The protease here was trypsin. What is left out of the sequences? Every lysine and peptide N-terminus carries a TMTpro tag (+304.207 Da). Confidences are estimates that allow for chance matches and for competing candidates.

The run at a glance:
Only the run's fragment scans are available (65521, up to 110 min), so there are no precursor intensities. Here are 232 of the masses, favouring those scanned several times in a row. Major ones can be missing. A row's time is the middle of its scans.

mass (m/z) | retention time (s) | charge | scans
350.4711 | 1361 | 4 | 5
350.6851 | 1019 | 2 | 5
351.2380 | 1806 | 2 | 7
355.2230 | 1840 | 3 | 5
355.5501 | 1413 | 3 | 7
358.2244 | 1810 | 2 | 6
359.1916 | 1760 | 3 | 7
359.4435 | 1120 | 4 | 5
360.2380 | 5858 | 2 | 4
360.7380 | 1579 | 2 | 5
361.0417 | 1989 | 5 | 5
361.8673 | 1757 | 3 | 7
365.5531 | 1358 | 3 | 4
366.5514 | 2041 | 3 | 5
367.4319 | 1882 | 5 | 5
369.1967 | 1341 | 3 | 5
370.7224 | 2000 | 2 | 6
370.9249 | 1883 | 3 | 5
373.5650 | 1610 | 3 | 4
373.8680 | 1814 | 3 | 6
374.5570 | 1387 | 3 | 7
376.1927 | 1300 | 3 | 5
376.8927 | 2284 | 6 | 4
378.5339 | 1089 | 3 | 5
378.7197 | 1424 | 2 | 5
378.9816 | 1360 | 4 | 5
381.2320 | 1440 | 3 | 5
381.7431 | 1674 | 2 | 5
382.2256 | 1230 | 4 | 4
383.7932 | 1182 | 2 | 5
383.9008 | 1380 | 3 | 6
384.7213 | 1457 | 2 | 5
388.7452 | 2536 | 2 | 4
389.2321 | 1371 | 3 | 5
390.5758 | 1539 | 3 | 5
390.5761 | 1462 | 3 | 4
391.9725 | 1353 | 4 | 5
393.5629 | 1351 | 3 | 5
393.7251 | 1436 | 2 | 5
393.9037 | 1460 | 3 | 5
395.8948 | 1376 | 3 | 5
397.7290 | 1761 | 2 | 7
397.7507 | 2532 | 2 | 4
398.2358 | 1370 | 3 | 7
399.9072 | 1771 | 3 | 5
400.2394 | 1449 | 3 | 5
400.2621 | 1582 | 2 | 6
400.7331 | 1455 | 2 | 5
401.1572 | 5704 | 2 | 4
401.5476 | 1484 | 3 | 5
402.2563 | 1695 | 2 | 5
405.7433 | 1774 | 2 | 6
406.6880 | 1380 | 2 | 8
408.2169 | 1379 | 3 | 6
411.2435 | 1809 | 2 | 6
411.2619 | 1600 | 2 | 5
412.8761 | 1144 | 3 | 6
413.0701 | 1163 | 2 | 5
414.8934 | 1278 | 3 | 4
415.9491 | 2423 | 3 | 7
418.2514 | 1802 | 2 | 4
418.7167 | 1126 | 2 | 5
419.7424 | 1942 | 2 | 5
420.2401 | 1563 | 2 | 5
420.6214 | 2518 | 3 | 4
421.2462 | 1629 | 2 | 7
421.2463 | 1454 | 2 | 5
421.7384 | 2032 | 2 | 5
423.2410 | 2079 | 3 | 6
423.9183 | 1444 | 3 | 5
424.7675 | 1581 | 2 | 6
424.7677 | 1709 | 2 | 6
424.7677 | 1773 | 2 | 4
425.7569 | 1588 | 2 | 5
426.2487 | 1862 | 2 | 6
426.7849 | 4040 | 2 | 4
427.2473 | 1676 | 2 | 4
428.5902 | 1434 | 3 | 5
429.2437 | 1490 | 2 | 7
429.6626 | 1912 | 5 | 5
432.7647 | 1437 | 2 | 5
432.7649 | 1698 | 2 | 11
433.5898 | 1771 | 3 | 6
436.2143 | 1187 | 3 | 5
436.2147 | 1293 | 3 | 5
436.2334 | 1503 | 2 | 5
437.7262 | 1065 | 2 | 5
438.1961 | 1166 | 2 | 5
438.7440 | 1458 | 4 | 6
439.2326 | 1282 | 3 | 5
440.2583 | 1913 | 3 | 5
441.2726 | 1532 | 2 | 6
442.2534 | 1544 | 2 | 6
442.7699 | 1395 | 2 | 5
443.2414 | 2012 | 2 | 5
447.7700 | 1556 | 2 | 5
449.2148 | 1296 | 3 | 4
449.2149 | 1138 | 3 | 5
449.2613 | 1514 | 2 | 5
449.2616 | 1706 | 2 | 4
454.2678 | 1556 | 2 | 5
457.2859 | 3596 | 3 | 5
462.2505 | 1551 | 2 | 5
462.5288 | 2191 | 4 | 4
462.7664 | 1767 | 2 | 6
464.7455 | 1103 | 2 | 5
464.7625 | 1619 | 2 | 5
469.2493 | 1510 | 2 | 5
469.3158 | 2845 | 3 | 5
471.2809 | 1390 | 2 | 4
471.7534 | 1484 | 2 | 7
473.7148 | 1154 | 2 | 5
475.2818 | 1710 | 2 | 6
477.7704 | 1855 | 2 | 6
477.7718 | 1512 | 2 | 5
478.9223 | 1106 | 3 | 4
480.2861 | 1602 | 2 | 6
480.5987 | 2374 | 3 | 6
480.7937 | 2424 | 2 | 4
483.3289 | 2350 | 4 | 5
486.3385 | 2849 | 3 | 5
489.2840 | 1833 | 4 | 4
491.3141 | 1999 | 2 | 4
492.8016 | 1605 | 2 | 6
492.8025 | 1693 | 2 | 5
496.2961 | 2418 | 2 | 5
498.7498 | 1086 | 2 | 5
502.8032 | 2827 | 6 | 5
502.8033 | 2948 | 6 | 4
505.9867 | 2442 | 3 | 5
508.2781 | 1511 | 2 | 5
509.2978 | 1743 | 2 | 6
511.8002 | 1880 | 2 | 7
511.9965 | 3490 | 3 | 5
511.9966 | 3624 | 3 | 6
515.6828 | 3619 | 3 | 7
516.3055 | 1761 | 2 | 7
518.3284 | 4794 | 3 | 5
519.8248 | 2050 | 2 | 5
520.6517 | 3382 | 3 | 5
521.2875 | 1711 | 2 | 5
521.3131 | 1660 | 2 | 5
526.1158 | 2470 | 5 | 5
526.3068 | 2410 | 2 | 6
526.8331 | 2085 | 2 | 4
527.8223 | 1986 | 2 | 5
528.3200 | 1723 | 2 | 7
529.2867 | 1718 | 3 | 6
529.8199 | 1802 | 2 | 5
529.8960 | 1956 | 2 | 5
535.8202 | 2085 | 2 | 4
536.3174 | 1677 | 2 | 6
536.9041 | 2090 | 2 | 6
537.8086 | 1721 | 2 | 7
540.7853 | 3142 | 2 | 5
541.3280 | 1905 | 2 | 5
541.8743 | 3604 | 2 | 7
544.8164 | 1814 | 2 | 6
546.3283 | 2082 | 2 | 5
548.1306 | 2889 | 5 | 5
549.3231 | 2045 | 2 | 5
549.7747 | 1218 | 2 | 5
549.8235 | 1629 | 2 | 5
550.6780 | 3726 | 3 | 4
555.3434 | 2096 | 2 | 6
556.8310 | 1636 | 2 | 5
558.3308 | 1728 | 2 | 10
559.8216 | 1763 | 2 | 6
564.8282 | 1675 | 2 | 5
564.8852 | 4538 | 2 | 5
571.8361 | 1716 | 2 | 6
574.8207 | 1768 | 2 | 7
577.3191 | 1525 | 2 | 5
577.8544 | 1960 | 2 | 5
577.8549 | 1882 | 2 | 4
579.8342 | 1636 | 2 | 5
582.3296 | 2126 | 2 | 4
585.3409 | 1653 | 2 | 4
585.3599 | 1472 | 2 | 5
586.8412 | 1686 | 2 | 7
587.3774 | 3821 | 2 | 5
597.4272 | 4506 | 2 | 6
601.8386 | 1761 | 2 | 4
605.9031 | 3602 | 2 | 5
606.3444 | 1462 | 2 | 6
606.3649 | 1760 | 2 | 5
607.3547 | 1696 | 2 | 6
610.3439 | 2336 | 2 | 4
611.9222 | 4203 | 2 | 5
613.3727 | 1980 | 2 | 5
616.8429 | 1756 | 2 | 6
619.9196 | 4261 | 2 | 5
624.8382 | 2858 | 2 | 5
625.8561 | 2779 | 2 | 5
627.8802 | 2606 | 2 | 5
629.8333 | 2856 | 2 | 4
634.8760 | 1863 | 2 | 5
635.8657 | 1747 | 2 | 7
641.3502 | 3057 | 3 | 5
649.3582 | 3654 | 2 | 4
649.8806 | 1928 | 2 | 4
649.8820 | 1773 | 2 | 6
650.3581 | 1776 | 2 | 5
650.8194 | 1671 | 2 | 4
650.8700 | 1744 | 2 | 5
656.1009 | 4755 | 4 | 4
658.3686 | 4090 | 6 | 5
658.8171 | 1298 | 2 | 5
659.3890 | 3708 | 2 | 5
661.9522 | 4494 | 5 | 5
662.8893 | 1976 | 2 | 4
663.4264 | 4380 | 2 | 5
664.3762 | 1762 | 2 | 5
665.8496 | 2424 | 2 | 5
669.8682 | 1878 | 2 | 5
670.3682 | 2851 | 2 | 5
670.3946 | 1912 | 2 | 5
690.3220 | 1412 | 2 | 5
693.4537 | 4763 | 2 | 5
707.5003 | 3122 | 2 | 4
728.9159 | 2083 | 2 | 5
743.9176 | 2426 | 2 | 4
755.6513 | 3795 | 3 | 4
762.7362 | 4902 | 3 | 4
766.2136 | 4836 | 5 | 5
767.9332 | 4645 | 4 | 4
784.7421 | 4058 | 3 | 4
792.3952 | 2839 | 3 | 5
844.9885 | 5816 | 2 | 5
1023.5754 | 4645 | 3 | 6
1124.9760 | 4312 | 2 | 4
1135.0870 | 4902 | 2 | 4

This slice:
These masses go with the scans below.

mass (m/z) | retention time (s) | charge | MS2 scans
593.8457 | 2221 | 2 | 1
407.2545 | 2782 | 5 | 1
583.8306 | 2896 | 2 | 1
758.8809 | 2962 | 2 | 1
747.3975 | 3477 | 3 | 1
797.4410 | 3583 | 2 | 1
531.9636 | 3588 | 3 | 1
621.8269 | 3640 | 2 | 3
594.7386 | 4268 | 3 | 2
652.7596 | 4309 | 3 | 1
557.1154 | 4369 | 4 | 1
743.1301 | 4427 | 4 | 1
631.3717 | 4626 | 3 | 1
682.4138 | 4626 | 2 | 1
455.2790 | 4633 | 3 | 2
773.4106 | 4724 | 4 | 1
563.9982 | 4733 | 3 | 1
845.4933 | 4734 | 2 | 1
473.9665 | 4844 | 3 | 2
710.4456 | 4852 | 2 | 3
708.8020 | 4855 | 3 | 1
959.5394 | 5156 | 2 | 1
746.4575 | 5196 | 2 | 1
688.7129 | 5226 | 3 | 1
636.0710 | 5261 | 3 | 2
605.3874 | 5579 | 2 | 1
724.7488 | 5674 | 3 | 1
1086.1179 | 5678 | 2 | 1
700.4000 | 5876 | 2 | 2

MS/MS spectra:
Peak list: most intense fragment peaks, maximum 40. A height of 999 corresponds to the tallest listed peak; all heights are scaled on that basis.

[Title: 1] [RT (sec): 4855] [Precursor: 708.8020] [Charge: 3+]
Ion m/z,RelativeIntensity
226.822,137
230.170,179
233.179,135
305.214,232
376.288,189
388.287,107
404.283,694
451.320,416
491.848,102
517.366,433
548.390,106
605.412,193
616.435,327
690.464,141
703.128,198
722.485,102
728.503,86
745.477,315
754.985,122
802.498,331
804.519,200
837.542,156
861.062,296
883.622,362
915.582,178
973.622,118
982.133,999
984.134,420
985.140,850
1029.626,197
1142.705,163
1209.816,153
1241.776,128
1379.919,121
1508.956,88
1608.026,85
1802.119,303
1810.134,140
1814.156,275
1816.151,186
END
Best hit: VIVEGINLVKK 0.99
Explained peaks: {"305.214": "tag ion", "376.288": "a1", "404.283": "b1", "451.320": "y1", "491.848": "y3 2+", "517.366": "b2", "548.390": "y4 2+", "605.412": "y5 2+", "616.435": "b3", "690.464": "y7 2+", "703.128": "prec-NH3 3+", "745.477": "b4", "754.985": "y8 2+", "802.498": "b5", "804.519": "y9 2+", "837.542": "b10 2+", "861.062": "y10 2+", "883.622": "y2", "915.582": "b6", "1029.626": "b7", "1142.705": "b8", "1209.816": "y5", "1241.776": "b9", "1379.919": "y7", "1508.956": "y8", "1608.026": "y9"}

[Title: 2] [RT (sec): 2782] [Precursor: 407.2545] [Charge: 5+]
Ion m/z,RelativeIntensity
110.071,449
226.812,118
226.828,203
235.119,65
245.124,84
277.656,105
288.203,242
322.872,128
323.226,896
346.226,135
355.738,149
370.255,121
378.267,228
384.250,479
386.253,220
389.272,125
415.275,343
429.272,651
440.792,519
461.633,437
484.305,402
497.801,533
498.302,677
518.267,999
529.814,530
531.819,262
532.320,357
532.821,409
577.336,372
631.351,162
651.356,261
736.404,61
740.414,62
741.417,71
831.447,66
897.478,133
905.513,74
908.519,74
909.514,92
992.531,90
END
Best hit: no reliable match

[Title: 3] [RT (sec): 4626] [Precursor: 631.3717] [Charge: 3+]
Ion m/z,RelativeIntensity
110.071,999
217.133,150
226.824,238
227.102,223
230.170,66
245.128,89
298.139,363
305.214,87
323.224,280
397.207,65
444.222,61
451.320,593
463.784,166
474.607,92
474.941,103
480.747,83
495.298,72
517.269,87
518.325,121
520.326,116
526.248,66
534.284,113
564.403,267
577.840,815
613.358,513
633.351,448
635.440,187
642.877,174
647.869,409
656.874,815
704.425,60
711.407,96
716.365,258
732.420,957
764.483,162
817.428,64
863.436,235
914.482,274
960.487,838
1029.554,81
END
Best hit: DGGVVPEAVEALK 0.99
Explained peaks: {"298.139": "internal PEA", "305.214": "tag ion", "397.207": "internal VPEA", "451.320": "y1", "526.248": "internal PEAVE", "534.284": "b3", "564.403": "y2", "633.351": "b4", "635.440": "y3", "704.425": "a5", "732.420": "b5", "764.483": "y4", "1029.554": "b8"}

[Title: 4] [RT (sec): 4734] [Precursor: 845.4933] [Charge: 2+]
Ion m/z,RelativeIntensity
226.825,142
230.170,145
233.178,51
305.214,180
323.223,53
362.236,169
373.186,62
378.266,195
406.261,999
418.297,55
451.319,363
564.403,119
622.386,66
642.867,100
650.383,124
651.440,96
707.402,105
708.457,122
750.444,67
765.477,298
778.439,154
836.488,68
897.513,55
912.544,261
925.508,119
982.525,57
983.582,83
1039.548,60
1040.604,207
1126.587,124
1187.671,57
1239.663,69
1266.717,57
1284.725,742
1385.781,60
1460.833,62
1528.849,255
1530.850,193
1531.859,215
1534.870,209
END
Best hit: TPFGAFGGSLK 0.99
Explained peaks: {"305.214": "tag ion", "373.186": "internal PFGA", "378.266": "a1", "406.261": "b1", "451.319": "y1", "564.403": "y2", "622.386": "a3", "642.867": "y10 2+", "650.383": "b3", "651.440": "y3", "707.402": "b4", "708.457": "y4", "750.444": "a5", "765.477": "y5", "778.439": "b5", "836.488": "prec-H2O 2+", "897.513": "a6", "912.544": "y6", "925.508": "b6", "982.525": "b7", "983.582": "y7", "1039.548": "b8", "1040.604": "y8", "1126.587": "b9", "1187.671": "y9", "1239.663": "b10", "1266.717": "y10-H2O", "1284.725": "y10"}

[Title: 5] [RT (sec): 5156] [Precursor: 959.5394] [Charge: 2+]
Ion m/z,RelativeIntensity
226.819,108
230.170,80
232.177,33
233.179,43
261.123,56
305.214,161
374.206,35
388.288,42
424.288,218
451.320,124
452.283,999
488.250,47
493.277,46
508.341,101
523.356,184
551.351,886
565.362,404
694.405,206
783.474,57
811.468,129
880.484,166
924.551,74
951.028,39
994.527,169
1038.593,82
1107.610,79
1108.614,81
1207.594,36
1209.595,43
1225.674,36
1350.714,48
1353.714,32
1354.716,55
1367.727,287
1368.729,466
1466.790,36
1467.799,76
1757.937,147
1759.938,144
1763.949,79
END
Best hit: FVPYLNWEGGK 0.99
Explained peaks: {"261.123": "internal PY", "305.214": "tag ion", "374.206": "internal PYL", "424.288": "a1", "451.320": "y1", "452.283": "b1", "488.250": "internal PYLN", "508.341": "y2", "523.356": "a2", "551.351": "b2", "565.362": "y3", "694.405": "y4", "783.474": "a4", "811.468": "b4", "880.484": "y5", "924.551": "b5", "951.028": "prec-NH3 2+", "994.527": "y6", "1038.593": "b6", "1107.610": "y7", "1108.614": "y7 isotope", "1353.714": "b8", "1367.727": "y9", "1368.729": "y9 isotope", "1466.790": "y10"}

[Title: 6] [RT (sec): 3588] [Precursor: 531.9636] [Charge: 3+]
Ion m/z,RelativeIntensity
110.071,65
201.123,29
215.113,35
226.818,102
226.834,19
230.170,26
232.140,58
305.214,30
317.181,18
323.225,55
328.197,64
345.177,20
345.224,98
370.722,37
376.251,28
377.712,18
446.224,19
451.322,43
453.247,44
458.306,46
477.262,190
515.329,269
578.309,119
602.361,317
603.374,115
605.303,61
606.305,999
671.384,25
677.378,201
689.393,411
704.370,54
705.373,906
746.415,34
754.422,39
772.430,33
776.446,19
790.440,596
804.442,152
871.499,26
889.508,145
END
Best hit: GDEVVTSSGILGR 0.99
Explained peaks: {"201.123": "internal VT", "215.113": "y2-NH3", "232.140": "y2", "305.214": "tag ion", "328.197": "y3-NH3", "345.177": "internal SSGI", "345.224": "y3", "458.306": "y4", "477.262": "b2", "515.329": "y5", "578.309": "a3", "602.361": "y6", "606.305": "b3", "671.384": "y7-H2O", "677.378": "a4", "689.393": "y7", "705.373": "b4", "772.430": "y8-H2O", "776.446": "a5", "790.440": "y8", "804.442": "b5", "871.499": "y9-H2O", "889.508": "y9"}

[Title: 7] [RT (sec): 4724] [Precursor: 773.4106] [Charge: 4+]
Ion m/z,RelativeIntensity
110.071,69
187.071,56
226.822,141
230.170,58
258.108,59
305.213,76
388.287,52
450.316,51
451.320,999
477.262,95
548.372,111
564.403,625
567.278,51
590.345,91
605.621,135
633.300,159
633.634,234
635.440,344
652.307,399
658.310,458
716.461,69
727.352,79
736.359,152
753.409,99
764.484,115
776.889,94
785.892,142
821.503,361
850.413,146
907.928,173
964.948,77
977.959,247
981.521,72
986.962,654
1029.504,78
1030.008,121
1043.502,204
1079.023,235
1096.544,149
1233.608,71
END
Best hit: GDLYIDDHHTVEDTGLALGEALK 0.99
Explained peaks: {"110.071": "H immonium", "187.071": "internal GE", "258.108": "internal GEA", "305.213": "tag ion", "451.320": "y1", "477.262": "b2", "564.403": "y2", "567.278": "b12 3+", "590.345": "b3", "605.621": "b13 3+", "635.440": "y3", "658.310": "b15 3+", "727.352": "b10-H2O 2+", "736.359": "b10 2+", "753.409": "b4", "764.484": "y4", "776.889": "b11-H2O 2+", "785.892": "b11 2+", "821.503": "y5", "850.413": "b12 2+", "907.928": "b13 2+", "977.959": "b15-H2O 2+", "981.521": "b6", "986.962": "b15 2+", "1043.502": "b16 2+", "1079.023": "b17 2+", "1096.544": "b7", "1233.608": "b8"}

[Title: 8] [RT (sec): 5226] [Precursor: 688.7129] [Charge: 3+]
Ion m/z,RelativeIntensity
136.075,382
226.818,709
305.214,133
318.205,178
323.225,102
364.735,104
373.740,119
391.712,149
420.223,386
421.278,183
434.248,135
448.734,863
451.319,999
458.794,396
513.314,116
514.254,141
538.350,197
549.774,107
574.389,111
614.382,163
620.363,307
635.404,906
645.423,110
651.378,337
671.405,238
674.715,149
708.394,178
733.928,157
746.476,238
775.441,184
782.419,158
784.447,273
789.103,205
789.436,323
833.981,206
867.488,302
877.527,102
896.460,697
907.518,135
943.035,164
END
Best hit: GAFAMGGMAAFIPSK 0.90
Explained peaks: {"305.214": "tag ion", "318.205": "y3 2+", "451.319": "y1", "538.350": "y2", "635.404": "y3", "651.378": "b4", "782.419": "b5", "896.460": "b7"}

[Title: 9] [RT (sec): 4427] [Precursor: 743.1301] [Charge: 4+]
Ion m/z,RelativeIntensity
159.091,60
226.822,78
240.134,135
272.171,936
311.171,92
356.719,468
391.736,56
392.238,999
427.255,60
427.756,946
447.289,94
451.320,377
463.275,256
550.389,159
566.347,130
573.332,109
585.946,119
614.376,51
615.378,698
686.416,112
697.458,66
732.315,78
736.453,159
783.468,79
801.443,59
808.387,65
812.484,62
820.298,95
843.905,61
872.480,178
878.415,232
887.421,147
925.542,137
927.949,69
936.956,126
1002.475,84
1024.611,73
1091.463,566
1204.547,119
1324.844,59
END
Best hit: EAHERPEGFEEASVMMVGLDK 0.90
Explained peaks: {"451.320": "y1", "566.347": "y2", "736.453": "y4", "808.387": "b11 2+", "843.905": "b12 2+", "878.415": "b13-H2O 2+", "887.421": "b13 2+", "927.949": "b14-H2O 2+", "936.956": "b14 2+", "1002.475": "b15 2+"}
Looks chimeric with: AAPAPAAAVIPFDTDEDPR, charge 3, m/z 743.39; its peaks: y2 272.171, b2 447.289, b4 615.378, y6 732.315, b6 783.468, b8 925.542, b9 1024.611, y9 1091.463, y10 1204.547

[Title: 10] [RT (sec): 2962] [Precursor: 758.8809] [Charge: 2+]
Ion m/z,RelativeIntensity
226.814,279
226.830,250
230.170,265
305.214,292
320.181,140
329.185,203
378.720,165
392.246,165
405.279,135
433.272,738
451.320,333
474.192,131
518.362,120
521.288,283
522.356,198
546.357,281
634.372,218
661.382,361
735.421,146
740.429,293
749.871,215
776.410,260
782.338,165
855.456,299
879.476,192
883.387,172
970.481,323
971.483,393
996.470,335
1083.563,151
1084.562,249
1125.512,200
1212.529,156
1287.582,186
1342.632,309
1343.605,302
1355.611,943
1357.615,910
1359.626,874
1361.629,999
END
Best hit: SELTGSFNSDR 0.99
Explained peaks: {"305.214": "tag ion", "392.246": "b1", "474.192": "y4-NH3", "521.288": "b2", "634.372": "b3", "735.421": "b4", "749.871": "prec-H2O 2+", "782.338": "y7", "879.476": "b6", "883.387": "y8", "996.470": "y9", "1125.512": "y10", "1342.632": "b10"}

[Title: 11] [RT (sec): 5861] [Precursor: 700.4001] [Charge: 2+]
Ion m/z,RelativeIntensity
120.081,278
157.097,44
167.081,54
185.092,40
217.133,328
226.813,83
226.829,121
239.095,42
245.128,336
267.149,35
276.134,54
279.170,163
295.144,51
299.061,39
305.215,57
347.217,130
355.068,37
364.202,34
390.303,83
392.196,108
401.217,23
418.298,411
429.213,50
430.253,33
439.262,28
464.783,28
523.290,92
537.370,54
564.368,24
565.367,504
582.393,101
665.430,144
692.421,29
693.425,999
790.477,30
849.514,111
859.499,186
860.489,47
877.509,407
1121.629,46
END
Best hit: LFQPSPFFL 0.99
Explained peaks: {"120.081": "F immonium", "157.097": "internal PS-CO", "167.081": "internal PS-H2O", "185.092": "internal PS", "217.133": "internal PF-CO", "245.128": "internal PF", "267.149": "internal FF-CO", "276.134": "internal FQ", "279.170": "y2", "295.144": "internal FF", "305.215": "tag ion", "390.303": "a1", "392.196": "internal PFF", "418.298": "b1", "429.213": "internal PSPF", "523.290": "y4", "537.370": "a2", "565.367": "b2", "665.430": "a3", "693.425": "b3", "790.477": "b4", "849.514": "a5", "859.499": "b5-H2O", "860.489": "b5-NH3", "877.509": "b5", "1121.629": "b7"}

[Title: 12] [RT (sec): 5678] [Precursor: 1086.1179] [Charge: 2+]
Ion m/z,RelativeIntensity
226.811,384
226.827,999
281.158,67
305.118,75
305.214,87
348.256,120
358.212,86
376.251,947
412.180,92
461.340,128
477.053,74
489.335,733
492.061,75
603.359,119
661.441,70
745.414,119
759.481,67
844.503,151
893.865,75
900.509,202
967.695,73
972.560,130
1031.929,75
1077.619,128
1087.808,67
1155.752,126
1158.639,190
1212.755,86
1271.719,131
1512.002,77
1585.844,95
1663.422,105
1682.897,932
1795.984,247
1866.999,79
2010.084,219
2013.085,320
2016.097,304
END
Best hit: ALPNAELWQAVAPFLAR 0.99
Explained peaks: {"305.214": "tag ion", "348.256": "a1", "358.212": "internal PFL", "376.251": "b1", "412.180": "internal PNAE", "461.340": "a2", "489.335": "b2", "603.359": "y5", "844.503": "y8", "900.509": "b6", "972.560": "y9", "1158.639": "y10", "1271.719": "y11", "1585.844": "y14", "1682.897": "y15", "1795.984": "y16"}

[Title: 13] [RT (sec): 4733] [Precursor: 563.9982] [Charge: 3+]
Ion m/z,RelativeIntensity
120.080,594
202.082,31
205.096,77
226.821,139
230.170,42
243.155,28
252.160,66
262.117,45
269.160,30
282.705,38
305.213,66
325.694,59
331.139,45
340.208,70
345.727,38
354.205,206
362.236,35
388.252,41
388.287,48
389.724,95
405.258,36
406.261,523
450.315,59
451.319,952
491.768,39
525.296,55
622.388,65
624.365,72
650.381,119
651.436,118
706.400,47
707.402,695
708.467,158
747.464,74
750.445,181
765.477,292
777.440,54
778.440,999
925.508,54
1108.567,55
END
Same neutral mass as scan 4, in a different charge state and at about the same time. The peaks in common include that scan's b1, b3, b4, b5, b6, y1, y3 and y5.
Best hit: TPFGAFGGSLK 0.99
Explained peaks: {"120.080": "F immonium", "202.082": "internal GGS", "205.096": "internal FG", "262.117": "internal FGG", "282.705": "y2 2+", "305.213": "tag ion", "345.727": "y4-H2O 2+", "406.261": "b1", "451.319": "y1", "622.388": "a3", "650.381": "b3", "651.436": "y3", "707.402": "b4", "747.464": "y5-H2O", "750.445": "a5", "765.477": "y5", "778.440": "b5", "925.508": "b6", "1108.567": "b9-H2O"}

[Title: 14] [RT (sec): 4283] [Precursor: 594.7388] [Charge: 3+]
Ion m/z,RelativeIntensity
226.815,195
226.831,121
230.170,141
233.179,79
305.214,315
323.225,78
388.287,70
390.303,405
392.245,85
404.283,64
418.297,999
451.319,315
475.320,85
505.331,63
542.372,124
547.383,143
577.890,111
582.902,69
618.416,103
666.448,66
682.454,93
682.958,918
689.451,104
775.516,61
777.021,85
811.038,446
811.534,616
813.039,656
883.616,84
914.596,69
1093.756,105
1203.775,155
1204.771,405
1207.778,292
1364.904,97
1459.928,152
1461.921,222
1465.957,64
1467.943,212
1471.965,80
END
Best hit: SLLAPLKK 0.85; alternatively IPLASLKK 0.10
Another sequence also explains some of the peaks.
Explained peaks (best match): {"305.214": "tag ion", "392.245": "b1", "451.319": "y1", "505.331": "b2", "547.383": "y4 2+", "582.902": "y5 2+", "618.416": "b3", "666.448": "b7 2+", "689.451": "b4", "883.616": "y2", "1093.756": "y4"}

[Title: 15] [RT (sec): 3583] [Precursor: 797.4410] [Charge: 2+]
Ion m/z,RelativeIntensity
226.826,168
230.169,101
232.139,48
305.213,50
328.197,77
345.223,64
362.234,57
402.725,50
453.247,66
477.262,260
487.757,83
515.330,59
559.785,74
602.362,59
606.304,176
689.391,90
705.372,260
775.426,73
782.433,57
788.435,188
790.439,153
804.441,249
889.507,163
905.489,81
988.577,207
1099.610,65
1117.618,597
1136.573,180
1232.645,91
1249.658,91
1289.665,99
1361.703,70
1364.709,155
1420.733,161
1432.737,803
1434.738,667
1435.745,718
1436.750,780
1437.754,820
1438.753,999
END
The same neutral mass as scan 6, at another charge and at about the same time. The peaks in common include that scan's b5, y2, y3, y5, y6, y7, y8 and y9.
Best hit: GDEVVTSSGILGR 0.99
Explained peaks: {"232.139": "y2", "305.213": "tag ion", "328.197": "y3-NH3", "345.223": "y3", "362.234": "b1", "477.262": "b2", "515.330": "y5", "602.362": "y6", "606.304": "b3", "689.391": "y7", "705.372": "b4", "788.435": "prec-H2O 2+", "790.439": "y8", "804.441": "b5", "889.507": "y9", "905.489": "b6", "988.577": "y10", "1099.610": "y11-H2O", "1117.618": "y11", "1136.573": "b9", "1232.645": "y12", "1249.658": "b10"}

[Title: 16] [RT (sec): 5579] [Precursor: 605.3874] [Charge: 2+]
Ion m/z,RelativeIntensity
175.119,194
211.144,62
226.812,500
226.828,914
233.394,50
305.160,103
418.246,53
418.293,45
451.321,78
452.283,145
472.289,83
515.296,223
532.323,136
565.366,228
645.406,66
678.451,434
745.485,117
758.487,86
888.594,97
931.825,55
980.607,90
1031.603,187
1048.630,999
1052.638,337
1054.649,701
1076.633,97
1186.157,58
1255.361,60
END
Best hit: FLLPLFR 0.85; alternatively none of these 0.15
Explained peaks: {"175.119": "y1", "305.160": "y2-NH3", "418.246": "y3-NH3", "452.283": "b1", "515.296": "y4-NH3", "532.323": "y4", "565.366": "b2", "645.406": "y5", "678.451": "b3", "758.487": "y6", "888.594": "b5"}

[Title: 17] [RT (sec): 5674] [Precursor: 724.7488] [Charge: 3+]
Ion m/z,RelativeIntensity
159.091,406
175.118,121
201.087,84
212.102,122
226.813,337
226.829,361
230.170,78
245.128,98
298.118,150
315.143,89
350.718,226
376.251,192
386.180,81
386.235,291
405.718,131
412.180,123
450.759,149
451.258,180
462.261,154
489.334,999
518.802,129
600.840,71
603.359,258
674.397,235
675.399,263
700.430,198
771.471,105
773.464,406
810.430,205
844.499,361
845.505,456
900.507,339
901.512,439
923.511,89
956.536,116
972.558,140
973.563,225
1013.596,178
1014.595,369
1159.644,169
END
Best hit: ALPNAELWQAVAPFLAR as its M+1 isotope 0.99
Explained peaks: {"159.091": "W immonium", "175.118": "y1", "201.087": "internal AE", "212.102": "internal PN", "245.128": "internal PF", "315.143": "internal WQ", "376.251": "b1", "386.180": "internal WQA", "412.180": "internal PNAE", "489.334": "b2", "603.359": "y5", "674.397": "y6", "675.399": "y6 isotope", "700.430": "b4", "771.471": "b5", "773.464": "y7", "844.499": "y8", "845.505": "y8 isotope", "900.507": "b6", "901.512": "b6 isotope", "972.558": "y9", "973.563": "y9 isotope", "1013.596": "b7", "1014.595": "b7 isotope"}

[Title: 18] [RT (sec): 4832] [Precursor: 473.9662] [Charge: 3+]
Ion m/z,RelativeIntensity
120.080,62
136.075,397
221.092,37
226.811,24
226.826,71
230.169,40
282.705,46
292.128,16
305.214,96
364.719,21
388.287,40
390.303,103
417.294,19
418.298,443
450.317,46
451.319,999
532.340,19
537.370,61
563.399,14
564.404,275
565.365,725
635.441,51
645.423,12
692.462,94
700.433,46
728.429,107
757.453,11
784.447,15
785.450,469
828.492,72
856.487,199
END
Best hit: LFYGALK 0.99
Explained peaks: {"120.080": "F immonium", "136.075": "Y immonium", "221.092": "internal YG", "282.705": "y2 2+", "292.128": "internal YGA", "305.214": "tag ion", "390.303": "a1", "418.298": "b1", "451.319": "y1", "537.370": "a2", "564.404": "y2", "565.365": "b2", "635.441": "y3", "692.462": "y4", "700.433": "a3", "728.429": "b3", "757.453": "a4", "785.450": "b4", "828.492": "a5", "856.487": "b5"}

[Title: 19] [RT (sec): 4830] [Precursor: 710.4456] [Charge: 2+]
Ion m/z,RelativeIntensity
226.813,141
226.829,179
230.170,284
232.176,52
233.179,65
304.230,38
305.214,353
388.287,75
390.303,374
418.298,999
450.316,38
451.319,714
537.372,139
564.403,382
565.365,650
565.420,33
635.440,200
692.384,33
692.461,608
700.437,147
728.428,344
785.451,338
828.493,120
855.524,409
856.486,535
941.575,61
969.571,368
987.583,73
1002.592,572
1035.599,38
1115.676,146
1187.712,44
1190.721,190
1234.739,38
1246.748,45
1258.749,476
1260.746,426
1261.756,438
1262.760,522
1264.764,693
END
Same neutral mass as scan 18, at another charge and at about the same time. Recurring here: scan 18's b2, b3, b4, b5, y1, y2, y3 and y4.
Best hit: LFYGALK 0.99
Explained peaks: {"305.214": "tag ion", "390.303": "a1", "418.298": "b1", "451.319": "y1", "537.372": "a2", "564.403": "y2", "565.365": "b2", "635.440": "y3", "692.461": "y4", "700.437": "a3", "728.428": "b3", "785.451": "b4", "828.493": "a5", "855.524": "y5", "856.486": "b5", "941.575": "a6", "969.571": "b6", "1002.592": "y6"}

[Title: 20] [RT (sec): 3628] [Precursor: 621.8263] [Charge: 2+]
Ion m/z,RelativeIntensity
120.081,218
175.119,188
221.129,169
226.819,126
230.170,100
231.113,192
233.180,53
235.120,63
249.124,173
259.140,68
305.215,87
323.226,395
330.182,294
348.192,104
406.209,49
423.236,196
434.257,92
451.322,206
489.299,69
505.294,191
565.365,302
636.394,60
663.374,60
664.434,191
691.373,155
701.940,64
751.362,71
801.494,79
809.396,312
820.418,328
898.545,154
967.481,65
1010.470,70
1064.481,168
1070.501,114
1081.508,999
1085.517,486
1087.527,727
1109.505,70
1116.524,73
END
Best hit: EAWEFTR 0.99
Explained peaks: {"120.081": "F immonium", "175.119": "y1", "259.140": "y2-NH3", "305.215": "tag ion", "406.209": "y3-NH3", "423.236": "y3", "434.257": "b1", "505.294": "b2", "663.374": "a3", "691.373": "b3", "809.396": "y6", "820.418": "b4", "967.481": "b5"}

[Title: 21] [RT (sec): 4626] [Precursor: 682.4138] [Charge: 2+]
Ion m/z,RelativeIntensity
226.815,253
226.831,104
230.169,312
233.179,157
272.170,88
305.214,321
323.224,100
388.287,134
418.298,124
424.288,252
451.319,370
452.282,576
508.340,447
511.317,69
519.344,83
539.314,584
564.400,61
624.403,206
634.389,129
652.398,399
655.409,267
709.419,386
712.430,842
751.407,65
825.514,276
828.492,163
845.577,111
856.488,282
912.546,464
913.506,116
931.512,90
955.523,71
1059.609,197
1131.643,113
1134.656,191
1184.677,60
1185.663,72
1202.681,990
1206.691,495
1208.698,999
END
Best hit: FSIGFGK 0.60; alternatively FSLGFGK 0.35
These differ only by I and L, which have the same mass.
Explained peaks (best match): {"305.214": "tag ion", "424.288": "a1", "451.319": "y1", "452.282": "b1", "508.340": "y2", "511.317": "a2", "539.314": "b2", "624.403": "a3", "634.389": "b3-H2O", "652.398": "b3", "655.409": "y3", "709.419": "b4", "712.430": "y4", "825.514": "y5", "828.492": "a5", "856.488": "b5", "912.546": "y6", "913.506": "b6"}

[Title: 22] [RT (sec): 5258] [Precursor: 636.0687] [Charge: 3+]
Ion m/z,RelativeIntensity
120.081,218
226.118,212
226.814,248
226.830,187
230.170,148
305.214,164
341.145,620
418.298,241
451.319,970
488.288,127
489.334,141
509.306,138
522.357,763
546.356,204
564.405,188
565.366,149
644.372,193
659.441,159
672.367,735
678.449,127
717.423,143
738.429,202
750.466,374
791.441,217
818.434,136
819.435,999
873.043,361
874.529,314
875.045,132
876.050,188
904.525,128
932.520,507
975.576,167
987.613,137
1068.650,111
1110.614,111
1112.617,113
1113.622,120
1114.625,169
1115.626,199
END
Best hit: QILTNIIGNAIK 0.70; alternatively none of these 0.30
Explained peaks: {"305.214": "tag ion", "451.319": "y1", "546.356": "b2", "564.405": "y2", "659.441": "b3", "874.529": "b5", "987.613": "b6"}
Looks chimeric with: FGYFLPQDLAK, charge 3, m/z 636.37; its peaks: b2 509.306, y2 522.357, b3 672.367, y4 750.466, b4 819.435, b5 932.520, y6 975.576

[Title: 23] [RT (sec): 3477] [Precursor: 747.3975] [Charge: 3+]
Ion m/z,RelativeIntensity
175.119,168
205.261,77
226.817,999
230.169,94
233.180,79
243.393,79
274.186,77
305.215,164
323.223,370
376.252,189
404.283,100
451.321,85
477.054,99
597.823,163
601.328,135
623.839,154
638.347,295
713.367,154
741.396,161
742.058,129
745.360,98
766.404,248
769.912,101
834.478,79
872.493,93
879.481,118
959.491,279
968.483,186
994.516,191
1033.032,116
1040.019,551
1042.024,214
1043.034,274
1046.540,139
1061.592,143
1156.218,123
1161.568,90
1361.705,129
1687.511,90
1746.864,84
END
Best hit: RNIYIDDSSGLTPTEVR 0.95
Explained peaks: {"175.119": "y1", "274.186": "y2", "305.215": "tag ion", "597.823": "b7 2+", "601.328": "y5", "713.367": "b10 2+", "741.396": "prec-H2O 3+", "769.912": "b11 2+", "834.478": "b4-NH3", "1046.540": "y10", "1061.592": "b6-H2O", "1161.568": "y11"}

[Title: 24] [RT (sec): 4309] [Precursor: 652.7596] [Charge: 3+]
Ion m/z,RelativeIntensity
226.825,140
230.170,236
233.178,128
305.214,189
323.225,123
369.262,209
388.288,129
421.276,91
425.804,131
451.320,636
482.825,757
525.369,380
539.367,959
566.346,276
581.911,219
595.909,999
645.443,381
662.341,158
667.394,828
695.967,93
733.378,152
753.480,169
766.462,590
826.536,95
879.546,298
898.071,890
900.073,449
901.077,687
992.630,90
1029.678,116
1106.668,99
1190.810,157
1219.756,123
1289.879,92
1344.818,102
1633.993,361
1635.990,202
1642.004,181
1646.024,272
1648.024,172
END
Best hit: KLNLLVTDK 0.99
Explained peaks: {"305.214": "tag ion", "369.262": "b1 2+", "425.804": "b2 2+", "451.320": "y1", "482.825": "b3 2+", "539.367": "b4 2+", "566.346": "y2", "595.909": "b5 2+", "645.443": "b6 2+", "667.394": "y3", "695.967": "b7 2+", "753.480": "b8 2+", "766.462": "y4", "879.546": "y5", "992.630": "y6", "1106.668": "y7", "1190.810": "b5", "1219.756": "y8", "1289.879": "b6"}

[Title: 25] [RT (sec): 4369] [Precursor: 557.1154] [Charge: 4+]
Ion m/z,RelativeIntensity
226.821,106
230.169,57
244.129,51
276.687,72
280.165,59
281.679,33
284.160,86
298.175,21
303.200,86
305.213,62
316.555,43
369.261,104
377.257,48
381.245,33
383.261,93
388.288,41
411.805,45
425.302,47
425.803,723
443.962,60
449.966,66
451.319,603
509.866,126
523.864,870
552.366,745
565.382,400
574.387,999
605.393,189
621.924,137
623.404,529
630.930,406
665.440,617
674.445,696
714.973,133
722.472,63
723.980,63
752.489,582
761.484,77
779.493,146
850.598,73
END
Best hit: KIPVTISVGVATK 0.99
Explained peaks: {"244.129": "internal SVG", "276.687": "y2 2+", "280.165": "internal PVT-H2O", "298.175": "internal PVT", "303.200": "y3-H2O 2+", "305.213": "tag ion", "369.261": "b1 2+", "381.245": "y5-H2O 2+", "425.803": "b2 2+", "451.319": "y1", "523.864": "b4 2+", "552.366": "y2", "565.382": "b5-H2O 2+", "574.387": "b5 2+", "605.393": "y3-H2O", "621.924": "b6-H2O 2+", "623.404": "y3", "630.930": "b6 2+", "665.440": "b7-H2O 2+", "674.445": "b7 2+", "714.973": "b8-H2O 2+", "722.472": "y4", "723.980": "b8 2+", "752.489": "b9 2+", "761.484": "y5-H2O", "779.493": "y5", "850.598": "b2"}

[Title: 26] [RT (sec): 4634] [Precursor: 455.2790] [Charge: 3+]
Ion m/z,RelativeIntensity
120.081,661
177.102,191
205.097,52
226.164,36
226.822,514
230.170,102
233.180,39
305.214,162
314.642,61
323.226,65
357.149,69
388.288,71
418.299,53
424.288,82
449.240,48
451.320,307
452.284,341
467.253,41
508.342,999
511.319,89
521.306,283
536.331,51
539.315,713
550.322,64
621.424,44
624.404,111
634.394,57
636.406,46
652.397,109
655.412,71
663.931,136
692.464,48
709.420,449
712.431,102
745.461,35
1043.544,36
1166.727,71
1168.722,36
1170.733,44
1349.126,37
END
Best hit: FSIGFGK 0.60; alternatively FSLGFGK 0.35
These differ only by I and L, which have the same mass.
Explained peaks (best match): {"120.081": "F immonium", "177.102": "internal GF-CO", "205.097": "internal GF", "226.164": "y1 2+", "305.214": "tag ion", "424.288": "a1", "451.320": "y1", "452.284": "b1", "508.342": "y2", "511.319": "a2", "521.306": "b2-H2O", "539.315": "b2", "624.404": "a3", "634.394": "b3-H2O", "652.397": "b3", "655.412": "y3", "709.420": "b4", "712.431": "y4"}

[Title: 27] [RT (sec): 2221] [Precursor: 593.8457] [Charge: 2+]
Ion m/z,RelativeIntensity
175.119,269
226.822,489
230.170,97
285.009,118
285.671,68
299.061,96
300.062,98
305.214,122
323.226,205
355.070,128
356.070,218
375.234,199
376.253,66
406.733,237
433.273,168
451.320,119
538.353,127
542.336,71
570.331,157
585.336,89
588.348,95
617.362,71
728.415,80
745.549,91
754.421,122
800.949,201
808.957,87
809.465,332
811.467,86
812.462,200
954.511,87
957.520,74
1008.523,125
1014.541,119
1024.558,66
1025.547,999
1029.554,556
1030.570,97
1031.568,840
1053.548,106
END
Best hit: QHLELSR 0.90
Explained peaks: {"175.119": "y1", "305.214": "tag ion", "375.234": "y3", "406.733": "b4 2+", "433.273": "b1", "542.336": "a2", "570.331": "b2", "585.336": "prec-NH3 2+", "617.362": "y5", "754.421": "y6", "812.462": "b4"}

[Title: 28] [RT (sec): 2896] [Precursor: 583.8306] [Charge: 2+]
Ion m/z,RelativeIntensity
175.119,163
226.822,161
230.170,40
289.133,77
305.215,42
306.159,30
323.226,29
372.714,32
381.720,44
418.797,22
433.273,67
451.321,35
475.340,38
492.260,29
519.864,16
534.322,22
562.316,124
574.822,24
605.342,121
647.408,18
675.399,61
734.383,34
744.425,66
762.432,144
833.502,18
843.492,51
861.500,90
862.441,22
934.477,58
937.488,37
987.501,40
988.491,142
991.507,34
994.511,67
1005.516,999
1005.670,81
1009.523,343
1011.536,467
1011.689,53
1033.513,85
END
Best hit: QEISVMR 0.99
Explained peaks: {"175.119": "y1", "289.133": "y2-NH3", "305.215": "tag ion", "306.159": "y2", "433.273": "b1", "492.260": "y4", "534.322": "a2", "562.316": "b2", "574.822": "prec-H2O 2+", "605.342": "y5", "647.408": "a3", "675.399": "b3", "734.383": "y6", "744.425": "b4-H2O", "762.432": "b4", "833.502": "a5", "843.492": "b5-H2O", "861.500": "b5"}

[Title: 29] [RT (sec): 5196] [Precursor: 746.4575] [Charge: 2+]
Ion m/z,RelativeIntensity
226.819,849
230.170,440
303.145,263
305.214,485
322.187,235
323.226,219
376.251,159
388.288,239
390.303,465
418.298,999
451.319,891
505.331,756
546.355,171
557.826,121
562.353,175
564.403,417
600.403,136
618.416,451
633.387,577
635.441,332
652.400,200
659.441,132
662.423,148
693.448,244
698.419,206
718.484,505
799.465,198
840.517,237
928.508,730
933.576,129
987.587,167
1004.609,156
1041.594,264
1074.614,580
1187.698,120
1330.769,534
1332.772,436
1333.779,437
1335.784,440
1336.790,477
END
Best hit: ISFFEIK 0.99
Explained peaks: {"305.214": "tag ion", "390.303": "a1", "418.298": "b1", "451.319": "y1", "505.331": "b2", "564.403": "y2", "652.400": "b3", "693.448": "y3", "799.465": "b4", "840.517": "y4", "928.508": "b5", "987.587": "y5", "1041.594": "b6", "1074.614": "y6"}

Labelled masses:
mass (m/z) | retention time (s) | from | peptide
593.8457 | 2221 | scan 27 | QHLELSR
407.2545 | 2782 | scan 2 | unknown
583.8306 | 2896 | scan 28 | QEISVMR
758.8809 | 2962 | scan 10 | SELTGSFNSDR
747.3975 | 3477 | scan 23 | RNIYIDDSSGLTPTEVR
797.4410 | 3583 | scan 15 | GDEVVTSSGILGR
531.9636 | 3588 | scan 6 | GDEVVTSSGILGR
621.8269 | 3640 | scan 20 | EAWEFTR
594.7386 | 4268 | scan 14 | SLLAPLKK
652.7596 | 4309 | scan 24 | KLNLLVTDK
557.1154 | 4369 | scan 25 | KIPVTISVGVATK
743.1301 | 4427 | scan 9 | EAHERPEGFEEASVMMVGLDK
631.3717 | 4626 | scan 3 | DGGVVPEAVEALK
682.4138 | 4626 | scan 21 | FSIGFGK (I or L uncertain)
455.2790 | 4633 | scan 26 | FSIGFGK (I or L uncertain)
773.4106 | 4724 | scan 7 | GDLYIDDHHTVEDTGLALGEALK
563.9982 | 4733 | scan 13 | TPFGAFGGSLK
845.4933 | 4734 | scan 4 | TPFGAFGGSLK
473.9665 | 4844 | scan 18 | LFYGALK
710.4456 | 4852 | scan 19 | LFYGALK
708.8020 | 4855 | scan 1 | VIVEGINLVKK
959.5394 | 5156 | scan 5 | FVPYLNWEGGK
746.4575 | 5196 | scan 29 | ISFFEIK
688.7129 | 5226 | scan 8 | GAFAMGGMAAFIPSK
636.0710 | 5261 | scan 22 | QILTNIIGNAIK (uncertain)
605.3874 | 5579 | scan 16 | FLLPLFR
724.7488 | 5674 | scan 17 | ALPNAELWQAVAPFLAR as its M+1 isotope
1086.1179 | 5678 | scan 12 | ALPNAELWQAVAPFLAR
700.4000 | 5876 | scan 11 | LFQPSPFFL